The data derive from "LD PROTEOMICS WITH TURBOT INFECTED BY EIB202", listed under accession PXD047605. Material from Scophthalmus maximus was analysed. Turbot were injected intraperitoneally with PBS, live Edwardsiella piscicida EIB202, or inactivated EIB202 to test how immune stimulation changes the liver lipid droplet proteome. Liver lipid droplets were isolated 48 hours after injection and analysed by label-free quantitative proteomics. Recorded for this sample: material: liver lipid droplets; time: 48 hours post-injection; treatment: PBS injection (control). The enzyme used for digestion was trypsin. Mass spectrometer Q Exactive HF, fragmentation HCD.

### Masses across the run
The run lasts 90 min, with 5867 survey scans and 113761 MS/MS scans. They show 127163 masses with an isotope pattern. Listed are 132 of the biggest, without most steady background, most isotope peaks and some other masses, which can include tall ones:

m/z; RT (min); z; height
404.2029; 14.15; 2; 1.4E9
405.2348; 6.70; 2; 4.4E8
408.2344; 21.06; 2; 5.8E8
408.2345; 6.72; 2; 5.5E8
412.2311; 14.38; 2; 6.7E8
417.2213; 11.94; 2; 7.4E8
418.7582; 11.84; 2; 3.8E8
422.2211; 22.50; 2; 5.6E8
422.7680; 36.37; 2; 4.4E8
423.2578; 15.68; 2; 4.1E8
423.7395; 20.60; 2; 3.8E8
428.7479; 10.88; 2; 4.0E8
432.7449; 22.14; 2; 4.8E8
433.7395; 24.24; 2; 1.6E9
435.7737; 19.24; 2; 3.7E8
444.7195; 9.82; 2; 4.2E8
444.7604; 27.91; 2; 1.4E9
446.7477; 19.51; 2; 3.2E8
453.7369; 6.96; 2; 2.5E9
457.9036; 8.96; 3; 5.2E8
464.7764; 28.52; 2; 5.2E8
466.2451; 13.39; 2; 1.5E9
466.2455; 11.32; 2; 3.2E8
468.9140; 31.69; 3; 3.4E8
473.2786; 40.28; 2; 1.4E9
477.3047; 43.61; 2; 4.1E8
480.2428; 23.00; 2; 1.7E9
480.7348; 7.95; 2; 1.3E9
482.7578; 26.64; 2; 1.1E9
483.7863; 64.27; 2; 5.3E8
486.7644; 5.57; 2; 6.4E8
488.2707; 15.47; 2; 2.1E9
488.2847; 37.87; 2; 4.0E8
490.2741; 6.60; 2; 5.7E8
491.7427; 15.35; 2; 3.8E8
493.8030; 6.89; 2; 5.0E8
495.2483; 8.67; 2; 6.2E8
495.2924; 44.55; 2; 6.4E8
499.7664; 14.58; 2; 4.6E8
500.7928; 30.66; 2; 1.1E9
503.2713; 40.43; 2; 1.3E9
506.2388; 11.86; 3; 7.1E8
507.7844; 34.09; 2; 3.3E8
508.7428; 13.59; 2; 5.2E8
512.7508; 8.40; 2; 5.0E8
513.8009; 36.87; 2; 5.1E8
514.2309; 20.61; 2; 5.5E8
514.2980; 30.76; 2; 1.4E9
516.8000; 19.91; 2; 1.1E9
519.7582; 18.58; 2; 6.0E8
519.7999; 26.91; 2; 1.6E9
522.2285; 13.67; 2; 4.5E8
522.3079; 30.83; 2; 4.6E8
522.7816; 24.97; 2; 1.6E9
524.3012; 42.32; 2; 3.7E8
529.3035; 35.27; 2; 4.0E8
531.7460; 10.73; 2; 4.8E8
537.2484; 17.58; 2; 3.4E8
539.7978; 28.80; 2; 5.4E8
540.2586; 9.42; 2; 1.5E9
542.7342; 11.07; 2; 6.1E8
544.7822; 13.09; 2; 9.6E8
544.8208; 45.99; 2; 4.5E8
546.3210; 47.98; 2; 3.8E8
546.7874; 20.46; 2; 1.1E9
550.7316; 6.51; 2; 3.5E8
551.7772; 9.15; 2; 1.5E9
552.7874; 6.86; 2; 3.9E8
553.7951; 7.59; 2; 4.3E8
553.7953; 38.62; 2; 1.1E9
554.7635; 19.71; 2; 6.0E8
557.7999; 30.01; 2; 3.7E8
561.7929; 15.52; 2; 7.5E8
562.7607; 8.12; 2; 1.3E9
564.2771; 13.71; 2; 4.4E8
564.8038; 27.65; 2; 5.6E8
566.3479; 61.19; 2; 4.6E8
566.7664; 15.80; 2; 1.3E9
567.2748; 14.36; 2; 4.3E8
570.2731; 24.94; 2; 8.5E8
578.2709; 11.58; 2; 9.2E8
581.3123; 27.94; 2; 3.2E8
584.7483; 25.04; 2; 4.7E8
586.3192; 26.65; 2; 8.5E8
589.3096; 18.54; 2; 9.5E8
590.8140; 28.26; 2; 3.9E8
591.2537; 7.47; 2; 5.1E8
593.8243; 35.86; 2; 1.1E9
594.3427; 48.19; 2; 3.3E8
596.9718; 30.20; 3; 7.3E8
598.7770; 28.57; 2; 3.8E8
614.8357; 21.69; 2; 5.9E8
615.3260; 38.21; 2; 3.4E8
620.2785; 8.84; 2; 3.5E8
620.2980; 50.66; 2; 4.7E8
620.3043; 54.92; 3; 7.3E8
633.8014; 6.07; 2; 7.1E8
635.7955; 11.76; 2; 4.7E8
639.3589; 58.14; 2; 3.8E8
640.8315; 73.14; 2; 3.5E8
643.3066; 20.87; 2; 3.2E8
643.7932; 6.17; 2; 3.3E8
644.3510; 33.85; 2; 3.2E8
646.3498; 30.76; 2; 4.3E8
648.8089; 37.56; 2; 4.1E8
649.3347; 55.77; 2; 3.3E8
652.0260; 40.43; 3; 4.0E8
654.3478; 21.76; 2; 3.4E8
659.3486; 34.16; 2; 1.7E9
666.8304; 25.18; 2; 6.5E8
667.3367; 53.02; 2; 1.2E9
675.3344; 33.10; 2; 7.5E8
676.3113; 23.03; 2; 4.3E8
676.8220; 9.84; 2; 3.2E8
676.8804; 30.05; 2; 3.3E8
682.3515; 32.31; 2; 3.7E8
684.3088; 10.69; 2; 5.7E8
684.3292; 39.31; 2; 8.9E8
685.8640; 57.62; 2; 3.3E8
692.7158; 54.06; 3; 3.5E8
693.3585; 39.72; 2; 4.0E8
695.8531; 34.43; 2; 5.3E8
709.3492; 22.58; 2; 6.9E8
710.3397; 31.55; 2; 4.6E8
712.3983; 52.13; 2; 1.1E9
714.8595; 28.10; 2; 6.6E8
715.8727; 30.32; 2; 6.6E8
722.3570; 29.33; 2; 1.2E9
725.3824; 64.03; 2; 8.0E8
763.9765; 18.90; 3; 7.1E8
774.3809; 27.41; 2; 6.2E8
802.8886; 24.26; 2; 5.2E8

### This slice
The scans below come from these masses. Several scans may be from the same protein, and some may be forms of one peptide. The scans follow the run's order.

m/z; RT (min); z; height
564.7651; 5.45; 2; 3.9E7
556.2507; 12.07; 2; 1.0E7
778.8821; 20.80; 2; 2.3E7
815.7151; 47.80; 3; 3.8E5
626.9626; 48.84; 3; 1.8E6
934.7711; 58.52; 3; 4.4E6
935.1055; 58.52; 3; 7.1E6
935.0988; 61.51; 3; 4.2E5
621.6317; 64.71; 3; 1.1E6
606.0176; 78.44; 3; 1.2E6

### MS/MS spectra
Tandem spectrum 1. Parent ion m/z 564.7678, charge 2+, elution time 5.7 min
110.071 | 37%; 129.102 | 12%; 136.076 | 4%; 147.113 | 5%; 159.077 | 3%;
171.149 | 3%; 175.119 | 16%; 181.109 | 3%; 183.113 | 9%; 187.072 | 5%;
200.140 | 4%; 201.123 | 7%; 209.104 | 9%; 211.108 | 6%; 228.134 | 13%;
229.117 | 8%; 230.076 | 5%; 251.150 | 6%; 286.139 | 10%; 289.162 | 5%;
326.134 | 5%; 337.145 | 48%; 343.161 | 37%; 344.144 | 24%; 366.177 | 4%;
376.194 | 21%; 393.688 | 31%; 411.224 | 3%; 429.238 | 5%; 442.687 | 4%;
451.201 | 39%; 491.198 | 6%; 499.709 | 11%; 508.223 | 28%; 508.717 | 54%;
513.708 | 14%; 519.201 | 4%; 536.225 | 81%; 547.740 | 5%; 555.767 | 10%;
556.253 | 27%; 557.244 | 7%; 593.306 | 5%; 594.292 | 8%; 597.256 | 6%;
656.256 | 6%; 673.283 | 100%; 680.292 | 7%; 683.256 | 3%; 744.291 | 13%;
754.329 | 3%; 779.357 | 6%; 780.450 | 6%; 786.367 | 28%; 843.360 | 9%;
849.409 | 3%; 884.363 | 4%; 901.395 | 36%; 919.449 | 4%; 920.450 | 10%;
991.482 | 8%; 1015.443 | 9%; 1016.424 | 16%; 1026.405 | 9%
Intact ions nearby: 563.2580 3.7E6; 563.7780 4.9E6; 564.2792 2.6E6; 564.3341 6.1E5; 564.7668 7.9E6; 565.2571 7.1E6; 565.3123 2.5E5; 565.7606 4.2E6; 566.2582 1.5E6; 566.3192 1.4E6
Proposed sequence: LNDLHC[Carbamidomethyl]SNR
Est. probability: 90%
Alternative assignments: none close
Peak annotations: 110.071 imm(H), 175.119 y1, 200.140 a2, 201.123 int. DL-CO, 211.108 b2-NH3, 228.134 b2, 229.117 int. DL, 230.076 int. ND, 251.150 int. LH, 289.162 y2, 326.134 b3-NH3, 337.145 y5(2+), 343.161 b3, 366.177 int. DLH, 376.194 y3, 393.688 y6(2+), 442.687 y7-NH3(2+), 451.201 y7(2+), 499.709 y8-NH3(2+), 508.223 y8(2+), 519.201 y4-NH3, 536.225 y4, 556.253 precursor-NH3(2+), 593.306 b5, 656.256 y5-NH3, 673.283 y5, 786.367 y6, 884.363 y7-NH3, 901.395 y7, 1015.443 y8

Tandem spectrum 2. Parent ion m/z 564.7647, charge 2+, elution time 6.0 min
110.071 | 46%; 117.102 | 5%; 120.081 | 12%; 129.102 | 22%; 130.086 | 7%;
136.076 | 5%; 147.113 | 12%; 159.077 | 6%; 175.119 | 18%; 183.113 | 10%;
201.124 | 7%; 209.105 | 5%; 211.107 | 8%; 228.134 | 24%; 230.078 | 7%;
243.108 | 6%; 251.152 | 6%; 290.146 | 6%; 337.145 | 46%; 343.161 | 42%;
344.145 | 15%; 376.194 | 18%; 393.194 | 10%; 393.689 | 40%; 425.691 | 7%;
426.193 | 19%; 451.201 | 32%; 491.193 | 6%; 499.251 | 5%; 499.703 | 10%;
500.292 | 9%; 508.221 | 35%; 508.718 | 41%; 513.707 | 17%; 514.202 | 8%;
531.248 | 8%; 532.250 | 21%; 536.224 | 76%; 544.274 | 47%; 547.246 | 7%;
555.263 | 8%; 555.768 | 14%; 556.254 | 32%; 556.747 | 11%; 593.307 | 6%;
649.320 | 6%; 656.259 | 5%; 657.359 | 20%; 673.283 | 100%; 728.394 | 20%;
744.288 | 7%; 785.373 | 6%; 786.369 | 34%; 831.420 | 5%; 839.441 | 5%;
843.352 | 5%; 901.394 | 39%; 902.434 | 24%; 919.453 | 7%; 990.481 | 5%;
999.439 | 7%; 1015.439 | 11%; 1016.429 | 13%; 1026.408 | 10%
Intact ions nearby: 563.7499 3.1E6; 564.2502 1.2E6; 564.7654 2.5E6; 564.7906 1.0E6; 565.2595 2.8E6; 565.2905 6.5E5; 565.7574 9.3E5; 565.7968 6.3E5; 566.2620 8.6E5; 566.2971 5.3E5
The same precursor as scan 1 and at about the same time. Recurring here: scan 1's y5, y5(2+), y6, y6(2+), y7, y7(2+), y8 and y8(2+).
Proposed sequence: LNDLHC[Carbamidomethyl]SNR
Est. probability: 99%
Alternative assignments: none close
Peak annotations: 110.071 imm(H), 175.119 y1, 211.107 b2-NH3, 228.134 b2, 230.078 int. ND, 251.152 int. LH, 337.145 y5(2+), 343.161 b3, 376.194 y3, 393.689 y6(2+), 451.201 y7(2+), 508.221 y8(2+), 508.718 y8(2+) 13C, 536.224 y4, 556.254 precursor-NH3(2+), 593.307 b5, 656.259 y5-NH3, 673.283 y5, 786.369 y6, 901.394 y7, 1015.439 y8

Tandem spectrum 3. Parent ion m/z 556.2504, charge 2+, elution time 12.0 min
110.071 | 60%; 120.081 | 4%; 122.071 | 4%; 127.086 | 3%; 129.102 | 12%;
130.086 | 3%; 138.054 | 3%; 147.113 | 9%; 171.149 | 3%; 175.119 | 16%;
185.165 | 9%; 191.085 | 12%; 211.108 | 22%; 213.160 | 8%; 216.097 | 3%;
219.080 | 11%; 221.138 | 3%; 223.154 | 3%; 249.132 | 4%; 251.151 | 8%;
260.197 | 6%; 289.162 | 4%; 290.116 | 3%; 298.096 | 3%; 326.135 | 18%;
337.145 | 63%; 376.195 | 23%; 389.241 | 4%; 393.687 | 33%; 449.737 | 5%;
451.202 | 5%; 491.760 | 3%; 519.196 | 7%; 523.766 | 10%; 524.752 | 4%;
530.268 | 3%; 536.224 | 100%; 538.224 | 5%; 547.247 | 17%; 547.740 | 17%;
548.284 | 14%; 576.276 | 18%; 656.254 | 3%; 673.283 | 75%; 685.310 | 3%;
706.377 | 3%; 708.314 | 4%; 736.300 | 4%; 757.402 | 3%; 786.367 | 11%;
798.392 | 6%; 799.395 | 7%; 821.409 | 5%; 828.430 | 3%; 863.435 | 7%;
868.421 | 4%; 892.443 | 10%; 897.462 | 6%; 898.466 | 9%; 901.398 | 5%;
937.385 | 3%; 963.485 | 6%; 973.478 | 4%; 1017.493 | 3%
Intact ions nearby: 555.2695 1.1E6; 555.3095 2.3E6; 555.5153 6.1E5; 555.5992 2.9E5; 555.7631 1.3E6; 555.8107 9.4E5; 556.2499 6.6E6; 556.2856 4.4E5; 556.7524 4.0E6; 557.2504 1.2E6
Against scan 2, the neutral mass is about 17.03 Da lighter. The peaks in common include scan 2's y3, y4, y5, y5(2+), y6, y6(2+), y7 and y7(2+). Moved by the same mass: that scan's b2 to 211.108, b3 to 326.135, b5 to 576.276.
Proposed sequence: LN[Ammonia-loss]DLHC[Carbamidomethyl]SNR
Est. probability: 75%
Alternative assignments: none close
Peak annotations: 110.071 imm(H), 175.119 y1, 211.108 b2, 223.154 int. LH-CO, 251.151 int. LH, 289.162 y2, 298.096 int. HC[Carbamidomethyl], 326.135 b3, 337.145 y5(2+), 376.195 y3, 393.687 y6(2+), 451.202 y7(2+), 519.196 y4-NH3, 536.224 y4, 547.247 precursor-H2O(2+), 547.740 precursor-NH3(2+), 548.284 a5, 576.276 b5, 656.254 y5-NH3, 673.283 y5, 786.367 y6, 901.398 y7, 937.385 b8

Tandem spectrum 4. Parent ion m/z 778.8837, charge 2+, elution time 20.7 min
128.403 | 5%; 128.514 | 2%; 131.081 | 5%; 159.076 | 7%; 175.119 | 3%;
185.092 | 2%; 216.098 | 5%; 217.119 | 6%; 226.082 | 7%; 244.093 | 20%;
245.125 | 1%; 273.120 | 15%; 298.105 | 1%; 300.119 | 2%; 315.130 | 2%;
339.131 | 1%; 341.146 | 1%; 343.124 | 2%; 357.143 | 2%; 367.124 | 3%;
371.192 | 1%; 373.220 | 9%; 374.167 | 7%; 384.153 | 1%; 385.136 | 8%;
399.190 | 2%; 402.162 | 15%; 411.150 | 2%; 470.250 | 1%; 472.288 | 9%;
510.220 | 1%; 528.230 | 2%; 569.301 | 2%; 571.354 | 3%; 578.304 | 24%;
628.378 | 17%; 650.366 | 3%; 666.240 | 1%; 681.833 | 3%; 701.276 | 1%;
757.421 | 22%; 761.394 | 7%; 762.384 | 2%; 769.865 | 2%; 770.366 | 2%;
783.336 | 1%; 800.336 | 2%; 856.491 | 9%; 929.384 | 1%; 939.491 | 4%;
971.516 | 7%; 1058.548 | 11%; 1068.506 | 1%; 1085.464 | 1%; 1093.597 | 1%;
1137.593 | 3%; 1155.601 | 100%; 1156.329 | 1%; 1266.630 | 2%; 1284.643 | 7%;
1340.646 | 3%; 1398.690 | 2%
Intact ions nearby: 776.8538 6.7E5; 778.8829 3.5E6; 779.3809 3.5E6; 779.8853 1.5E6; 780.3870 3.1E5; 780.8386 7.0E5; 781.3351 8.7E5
Proposed sequence: SANEPSDVEGVVRPT
Est. probability: 99%
Alternative assignments: none close
Peak annotations: 131.081 a2, 159.076 b2, 185.092 int. PS, 216.098 int. NE-CO, 217.119 y2, 226.082 int. NE-H2O, 244.093 int. NE, 245.125 a3, 273.120 b3, 300.119 int. PSD, 315.130 int. ANE, 341.146 int. NEP, 373.220 y3, 374.167 a4, 384.153 b4-H2O, 385.136 b4-NH3, 399.190 int. PSDV, 402.162 b4, 472.288 y4, 528.230 int. PSDVE, 569.301 y11-H2O(2+), 571.354 y5, 578.304 y11(2+), 628.378 y6, 701.276 b7, 757.421 y7, 770.366 precursor-NH3(2+), 800.336 b8, 856.491 y8, 929.384 b9, 971.516 y9, 1058.548 y10, 1137.593 y11-H2O, 1155.601 y11, 1266.630 y12-H2O, 1284.643 y12, 1340.646 b13, 1398.690 y13

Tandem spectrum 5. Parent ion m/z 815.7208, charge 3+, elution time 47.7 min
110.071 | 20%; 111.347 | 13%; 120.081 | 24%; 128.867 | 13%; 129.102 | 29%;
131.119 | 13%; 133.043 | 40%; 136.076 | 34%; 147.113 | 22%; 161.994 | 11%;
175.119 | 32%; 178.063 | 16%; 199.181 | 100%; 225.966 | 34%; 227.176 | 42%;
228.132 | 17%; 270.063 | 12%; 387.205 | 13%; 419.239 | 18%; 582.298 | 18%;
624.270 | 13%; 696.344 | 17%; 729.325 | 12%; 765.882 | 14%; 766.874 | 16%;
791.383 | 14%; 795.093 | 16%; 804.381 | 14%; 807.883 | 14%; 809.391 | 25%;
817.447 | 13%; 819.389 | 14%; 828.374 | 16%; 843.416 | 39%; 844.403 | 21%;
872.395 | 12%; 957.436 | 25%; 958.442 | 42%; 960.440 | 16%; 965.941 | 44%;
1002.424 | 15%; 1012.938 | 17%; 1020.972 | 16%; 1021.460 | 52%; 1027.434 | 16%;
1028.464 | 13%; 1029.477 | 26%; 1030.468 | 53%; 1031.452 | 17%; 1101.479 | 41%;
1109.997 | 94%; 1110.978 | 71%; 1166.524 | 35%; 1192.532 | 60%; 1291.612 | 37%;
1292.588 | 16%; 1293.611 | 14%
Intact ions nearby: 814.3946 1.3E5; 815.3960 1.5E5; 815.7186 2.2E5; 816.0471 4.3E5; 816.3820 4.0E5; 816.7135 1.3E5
Proposed sequence: ILC[Carbamidomethyl]QGTTNHEVYADFNYPFR
Est. probability: 90%
Alternative assignments: none close
Peak annotations: 110.071 imm(H), 120.081 imm(F), 133.043 imm(C(cam)), 136.076 imm(Y), 175.119 y1, 199.181 a2, 227.176 b2, 387.205 b3, 419.239 y3, 582.298 y4, 696.344 y5, 843.416 y6, 957.436 y16-NH3(2+), 958.442 y7, 965.941 y16(2+), 1020.972 y17-H2O(2+), 1021.460 y17-NH3(2+), 1029.477 y8, 1101.479 y18-NH3(2+), 1166.524 y19(2+), 1192.532 y9, 1291.612 y10

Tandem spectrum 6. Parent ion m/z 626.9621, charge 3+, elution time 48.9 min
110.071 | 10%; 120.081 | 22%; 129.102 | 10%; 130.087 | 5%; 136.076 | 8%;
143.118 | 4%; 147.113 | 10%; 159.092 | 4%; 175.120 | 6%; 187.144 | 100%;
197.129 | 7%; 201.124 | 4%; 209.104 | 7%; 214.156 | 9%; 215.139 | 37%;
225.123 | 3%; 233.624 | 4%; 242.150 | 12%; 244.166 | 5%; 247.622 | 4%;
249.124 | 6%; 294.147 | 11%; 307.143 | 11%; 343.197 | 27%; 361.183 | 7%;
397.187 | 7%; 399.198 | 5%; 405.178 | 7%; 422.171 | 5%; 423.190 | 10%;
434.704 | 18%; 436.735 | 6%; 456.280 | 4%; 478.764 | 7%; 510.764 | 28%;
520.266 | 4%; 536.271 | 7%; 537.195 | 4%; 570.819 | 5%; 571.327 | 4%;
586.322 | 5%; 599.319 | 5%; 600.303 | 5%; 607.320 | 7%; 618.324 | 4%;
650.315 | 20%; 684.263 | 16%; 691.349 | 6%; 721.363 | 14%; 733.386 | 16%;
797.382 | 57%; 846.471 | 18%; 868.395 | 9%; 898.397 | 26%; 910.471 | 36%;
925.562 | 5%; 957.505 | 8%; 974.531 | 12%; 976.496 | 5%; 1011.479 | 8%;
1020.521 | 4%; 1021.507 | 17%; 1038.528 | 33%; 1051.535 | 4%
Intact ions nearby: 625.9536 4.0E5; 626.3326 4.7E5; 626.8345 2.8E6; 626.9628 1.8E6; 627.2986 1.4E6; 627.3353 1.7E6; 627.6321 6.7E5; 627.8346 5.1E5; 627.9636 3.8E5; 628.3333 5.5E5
Proposed sequence: HATSPLNM[Oxidation]ITLFDDC[Carbamidomethyl]K
Est. probability: 99%
Alternative assignments: none close
Peak annotations: 110.071 imm(H), 120.081 imm(F), 129.102 y1-H2O, 130.087 y1-NH3, 147.113 y1, 209.104 b2, 247.622 b5(2+), 307.143 y2, 361.183 b7(2+), 397.187 b4, 422.171 y3, 434.704 b8(2+), 537.195 y4, 607.320 b6, 684.263 y5, 721.363 b7, 868.395 b8, 898.397 y7, 1011.479 y8

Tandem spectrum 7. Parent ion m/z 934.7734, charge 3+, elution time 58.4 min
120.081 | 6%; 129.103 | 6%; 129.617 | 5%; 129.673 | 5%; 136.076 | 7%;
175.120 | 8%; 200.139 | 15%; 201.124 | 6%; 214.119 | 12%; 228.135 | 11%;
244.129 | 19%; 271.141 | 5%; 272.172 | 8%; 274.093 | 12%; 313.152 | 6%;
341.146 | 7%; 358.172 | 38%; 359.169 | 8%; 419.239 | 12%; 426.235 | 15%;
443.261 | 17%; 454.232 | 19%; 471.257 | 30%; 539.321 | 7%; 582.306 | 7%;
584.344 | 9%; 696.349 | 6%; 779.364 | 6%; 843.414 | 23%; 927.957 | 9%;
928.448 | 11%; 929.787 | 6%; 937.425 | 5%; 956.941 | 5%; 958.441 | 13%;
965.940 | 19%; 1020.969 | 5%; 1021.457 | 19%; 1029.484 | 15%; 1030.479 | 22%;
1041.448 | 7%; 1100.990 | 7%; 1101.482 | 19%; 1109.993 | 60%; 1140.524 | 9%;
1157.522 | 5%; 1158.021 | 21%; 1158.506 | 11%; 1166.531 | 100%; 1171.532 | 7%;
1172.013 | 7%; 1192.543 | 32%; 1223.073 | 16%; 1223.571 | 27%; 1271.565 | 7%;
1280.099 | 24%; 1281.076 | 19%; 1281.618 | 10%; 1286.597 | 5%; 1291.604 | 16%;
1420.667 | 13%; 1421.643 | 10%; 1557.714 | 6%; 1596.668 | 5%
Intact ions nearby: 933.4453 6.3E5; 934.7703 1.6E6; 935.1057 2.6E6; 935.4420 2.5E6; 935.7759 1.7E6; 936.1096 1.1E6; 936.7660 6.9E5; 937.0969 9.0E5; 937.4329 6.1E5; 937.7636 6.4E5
Against scan 5, this peptide measures about 357.16 Da heavier. Recurring here: scan 5's y5, y6, y7, y8, y9, y10, y16(2+) and y19(2+). Moved by the same mass: scan 5's b2 to 584.344 (b6 here).
Proposed sequence: SGVNILC[Carbamidomethyl]QGTTNHEVYADFNYPFR
Est. probability: 99%
Alternative assignments: none close
Peak annotations: 120.081 imm(F), 136.076 imm(Y), 175.120 y1, 200.139 int. NI-CO, 214.119 int. VN, 228.135 int. NI, 244.129 b3, 271.141 int. GVN, 341.146 b4-NH3, 358.172 b4, 419.239 y3, 443.261 a5, 454.232 b5-NH3, 471.257 b5, 582.306 y4, 584.344 b6, 696.349 y5, 779.364 y12(2+), 843.414 y6, 937.425 y15(2+), 956.941 y16-H2O(2+), 958.441 y7, 965.940 y16(2+), 1020.969 y17-H2O(2+), 1021.457 y17-NH3(2+), 1029.484 y8, 1100.990 y18-H2O(2+), 1101.482 y18-NH3(2+), 1109.993 y18(2+), 1157.522 y19-H2O(2+), 1158.021 y19-NH3(2+), 1166.531 y19(2+), 1192.543 y9, 1223.073 y20(2+), 1223.571 y20(2+) 13C, 1271.565 y21-NH3(2+), 1280.099 y21(2+), 1291.604 y10, 1420.667 y11, 1557.714 y12

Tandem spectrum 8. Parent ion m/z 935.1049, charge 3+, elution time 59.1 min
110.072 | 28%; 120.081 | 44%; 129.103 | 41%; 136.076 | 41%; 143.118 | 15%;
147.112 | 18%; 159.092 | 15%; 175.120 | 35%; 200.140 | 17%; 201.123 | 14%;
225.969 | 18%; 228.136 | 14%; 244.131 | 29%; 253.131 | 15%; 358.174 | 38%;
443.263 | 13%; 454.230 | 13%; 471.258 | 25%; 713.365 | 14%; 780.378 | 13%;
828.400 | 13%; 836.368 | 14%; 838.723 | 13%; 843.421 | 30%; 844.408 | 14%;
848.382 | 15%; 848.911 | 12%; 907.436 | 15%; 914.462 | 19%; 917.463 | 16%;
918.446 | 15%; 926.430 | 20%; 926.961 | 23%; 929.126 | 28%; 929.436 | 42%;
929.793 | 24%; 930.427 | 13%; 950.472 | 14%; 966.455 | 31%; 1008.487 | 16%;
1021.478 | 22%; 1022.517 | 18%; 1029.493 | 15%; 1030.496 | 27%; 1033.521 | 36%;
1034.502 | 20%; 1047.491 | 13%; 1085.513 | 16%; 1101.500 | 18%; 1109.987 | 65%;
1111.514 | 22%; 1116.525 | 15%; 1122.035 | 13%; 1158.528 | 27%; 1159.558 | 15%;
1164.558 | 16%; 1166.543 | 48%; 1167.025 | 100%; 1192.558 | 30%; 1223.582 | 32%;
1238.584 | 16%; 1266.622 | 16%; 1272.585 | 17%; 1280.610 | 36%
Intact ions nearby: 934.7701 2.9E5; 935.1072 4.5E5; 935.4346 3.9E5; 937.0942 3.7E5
Proposed sequence: SGVNILC[Carbamidomethyl]QGTTNHEVYADFNYPFR with an M+1 precursor
Est. probability: 90%
Alternative assignments: none close
Peak annotations: 110.072 imm(H), 120.081 imm(F), 136.076 imm(Y), 175.120 y1, 244.131 b3, 358.174 b4, 443.263 a5, 454.230 b5-NH3, 471.258 b5, 836.368 y13(2+), 843.421 y6, 929.436 b9, 1021.478 y17-NH3(2+), 1029.493 y8, 1030.496 b10, 1109.987 y18(2+), 1166.543 y19(2+), 1192.558 y9

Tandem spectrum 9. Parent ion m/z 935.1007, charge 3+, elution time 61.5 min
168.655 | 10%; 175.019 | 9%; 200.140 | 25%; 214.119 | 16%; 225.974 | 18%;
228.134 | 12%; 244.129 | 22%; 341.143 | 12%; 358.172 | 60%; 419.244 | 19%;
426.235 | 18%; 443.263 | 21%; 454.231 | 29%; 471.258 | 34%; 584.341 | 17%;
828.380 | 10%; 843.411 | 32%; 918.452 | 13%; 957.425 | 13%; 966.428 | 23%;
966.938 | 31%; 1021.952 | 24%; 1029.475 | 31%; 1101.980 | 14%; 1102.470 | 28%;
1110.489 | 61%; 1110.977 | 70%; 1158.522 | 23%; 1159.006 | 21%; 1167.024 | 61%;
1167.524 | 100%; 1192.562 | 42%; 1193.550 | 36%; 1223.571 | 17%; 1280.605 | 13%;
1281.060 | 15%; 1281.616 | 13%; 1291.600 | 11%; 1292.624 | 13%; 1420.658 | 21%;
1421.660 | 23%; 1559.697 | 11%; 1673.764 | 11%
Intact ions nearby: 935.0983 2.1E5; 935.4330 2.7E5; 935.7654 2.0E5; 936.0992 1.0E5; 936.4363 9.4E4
Relative to scan 7, this peptide measures about 0.98 Da heavier. The peaks in common include scan 7's b5, b6, y3, y6, y8, y9, y10 and y11. Moved by the same mass, divided by the ion's charge: that scan's y16(2+) to 966.428, y18(2+) to 1110.489, y19(2+) to 1167.024, y20(2+) to 1223.571, y21(2+) to 1280.605.
Proposed sequence: SGVNILC[Carbamidomethyl]QGTTN[Deamidated]HEVYADFNYPFR
Est. probability: 80%
Alternative assignments: none close
Peak annotations: 200.140 int. NI-CO, 214.119 int. VN, 228.134 int. NI, 244.129 b3, 341.143 b4-NH3, 358.172 b4, 419.244 y3, 443.263 a5, 454.231 b5-NH3, 471.258 b5, 584.341 b6, 843.411 y6, 957.425 y16-H2O(2+), 966.428 y16(2+), 966.938 y16(2+) 13C, 1021.952 y17-NH3(2+), 1029.475 y8, 1101.980 y18-NH3(2+), 1102.470 b20-H2O(2+), 1110.489 y18(2+), 1158.522 y19-NH3(2+), 1167.024 y19(2+), 1167.524 y19(2+) 13C, 1192.562 y9, 1223.571 y20(2+), 1280.605 y21(2+), 1291.600 y10, 1420.658 y11, 1421.660 y11 13C

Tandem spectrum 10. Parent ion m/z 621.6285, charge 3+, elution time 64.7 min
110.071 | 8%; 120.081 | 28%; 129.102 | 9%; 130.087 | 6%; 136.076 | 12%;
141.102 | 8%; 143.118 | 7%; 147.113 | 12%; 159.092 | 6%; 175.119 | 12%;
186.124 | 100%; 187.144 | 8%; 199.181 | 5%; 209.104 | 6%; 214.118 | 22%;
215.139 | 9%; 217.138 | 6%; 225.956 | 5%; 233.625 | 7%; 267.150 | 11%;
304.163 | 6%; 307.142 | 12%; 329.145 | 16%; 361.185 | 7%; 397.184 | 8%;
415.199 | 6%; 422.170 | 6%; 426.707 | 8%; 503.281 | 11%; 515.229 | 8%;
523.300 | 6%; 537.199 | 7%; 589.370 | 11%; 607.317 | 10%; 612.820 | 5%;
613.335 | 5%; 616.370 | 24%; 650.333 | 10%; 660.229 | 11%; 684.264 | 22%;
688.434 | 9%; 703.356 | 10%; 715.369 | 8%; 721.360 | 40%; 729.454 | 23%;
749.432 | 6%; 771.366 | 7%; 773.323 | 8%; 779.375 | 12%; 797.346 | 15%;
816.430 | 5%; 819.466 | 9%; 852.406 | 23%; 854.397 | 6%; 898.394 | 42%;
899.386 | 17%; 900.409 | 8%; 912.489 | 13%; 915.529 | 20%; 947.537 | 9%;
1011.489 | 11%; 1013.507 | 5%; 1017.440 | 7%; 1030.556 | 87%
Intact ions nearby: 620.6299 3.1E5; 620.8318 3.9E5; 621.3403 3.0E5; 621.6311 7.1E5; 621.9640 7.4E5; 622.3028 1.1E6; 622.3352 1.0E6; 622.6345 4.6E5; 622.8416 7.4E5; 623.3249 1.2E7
Compared with scan 6, this peptide measures about 16.00 Da lighter. Shared peaks include scan 6's b7(2+), y1, y2, y3, y4, y5, y7 and y8. Moved by the same mass, divided by the ion's charge: that scan's b8 to 852.406, b8(2+) to 426.707.
Proposed sequence: HATSPLNMITLFDDC[Carbamidomethyl]K
Est. probability: 99%
Alternative assignments: none close
Peak annotations: 110.071 imm(H), 120.081 imm(F), 129.102 y1-H2O, 130.087 y1-NH3, 147.113 y1, 209.104 b2, 304.163 b6(2+), 307.142 y2, 361.185 b7(2+), 397.184 b4, 422.170 y3, 426.707 b8(2+), 537.199 y4, 607.317 b6, 684.264 y5, 703.356 b7-H2O, 721.360 b7, 797.346 y6, 852.406 b8, 854.397 y15-H2O(2+), 898.394 y7, 1011.489 y8

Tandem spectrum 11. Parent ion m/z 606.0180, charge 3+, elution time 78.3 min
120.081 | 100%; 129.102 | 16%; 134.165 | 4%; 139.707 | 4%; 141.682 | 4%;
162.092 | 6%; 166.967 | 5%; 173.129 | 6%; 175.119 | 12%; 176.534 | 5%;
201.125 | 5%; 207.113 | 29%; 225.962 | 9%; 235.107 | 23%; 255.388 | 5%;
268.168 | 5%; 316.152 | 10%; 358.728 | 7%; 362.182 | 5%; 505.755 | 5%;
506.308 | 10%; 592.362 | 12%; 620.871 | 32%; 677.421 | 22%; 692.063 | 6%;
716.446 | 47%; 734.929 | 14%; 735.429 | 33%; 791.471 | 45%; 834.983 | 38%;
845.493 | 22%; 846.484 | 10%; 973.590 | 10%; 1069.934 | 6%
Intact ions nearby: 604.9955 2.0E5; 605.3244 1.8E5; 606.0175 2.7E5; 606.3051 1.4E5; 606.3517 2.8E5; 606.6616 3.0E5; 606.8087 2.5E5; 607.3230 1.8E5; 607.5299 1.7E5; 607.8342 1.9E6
Proposed sequence: FSLDLGPLKEPLAFIR
Est. probability: 99%
Alternative assignments: none close
Peak annotations: 120.081 imm(F), 173.129 int. SL-CO, 175.119 y1, 201.125 int. SL, 207.113 a2, 235.107 b2, 268.168 int. LGP, 316.152 int. SLD, 358.728 y6(2+), 506.308 y4, 592.362 y10(2+), 620.871 y11(2+), 677.421 y12(2+), 716.446 y6, 734.929 y13(2+), 791.471 y14(2+), 834.983 y15(2+), 845.493 y7, 973.590 y8

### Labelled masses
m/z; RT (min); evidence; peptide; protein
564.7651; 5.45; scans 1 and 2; LNDLHC[Carbamidomethyl]SNR; Putative C-type lectin domain family 10 member A-like (A0A2U9B070)
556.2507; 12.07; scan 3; LN[Ammonia-loss]DLHC[Carbamidomethyl]SNR (uncertain); Putative C-type lectin domain family 10 member A-like (A0A2U9B070), if the peptide is right
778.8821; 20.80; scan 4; SANEPSDVEGVVRPT; MARVEL domain-containing protein (A0A6A4SZ95)
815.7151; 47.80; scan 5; ILC[Carbamidomethyl]QGTTNHEVYADFNYPFR; MARVEL domain-containing protein (A0A6A4SZ95)
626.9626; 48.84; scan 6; HATSPLNM[Oxidation]ITLFDDC[Carbamidomethyl]K; MARVEL domain-containing protein (A0A6A4SZ95)
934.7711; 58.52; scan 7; SGVNILC[Carbamidomethyl]QGTTNHEVYADFNYPFR; MARVEL domain-containing protein (A0A6A4SZ95)
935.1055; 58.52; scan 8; SGVNILC[Carbamidomethyl]QGTTNHEVYADFNYPFR with an M+1 precursor; MARVEL domain-containing protein (A0A6A4SZ95)
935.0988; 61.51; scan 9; SGVNILC[Carbamidomethyl]QGTTN[Deamidated]HEVYADFNYPFR (uncertain); MARVEL domain-containing protein (A0A6A4SZ95), if the peptide is right
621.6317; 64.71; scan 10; HATSPLNMITLFDDC[Carbamidomethyl]K; MARVEL domain-containing protein (A0A6A4SZ95)
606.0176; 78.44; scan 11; FSLDLGPLKEPLAFIR; MARVEL domain-containing protein (A0A6A4SZ95)

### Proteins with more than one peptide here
- Scans 4, 5, 6, 7, 8, 10 and 11: 5 peptides of MARVEL domain-containing protein (F2P81_011676, A0A6A4SZ95). These scans cover residues 84-99, 120-143, 238-253 and 407-421 of its 421 residues. Scan 9 may belong here too.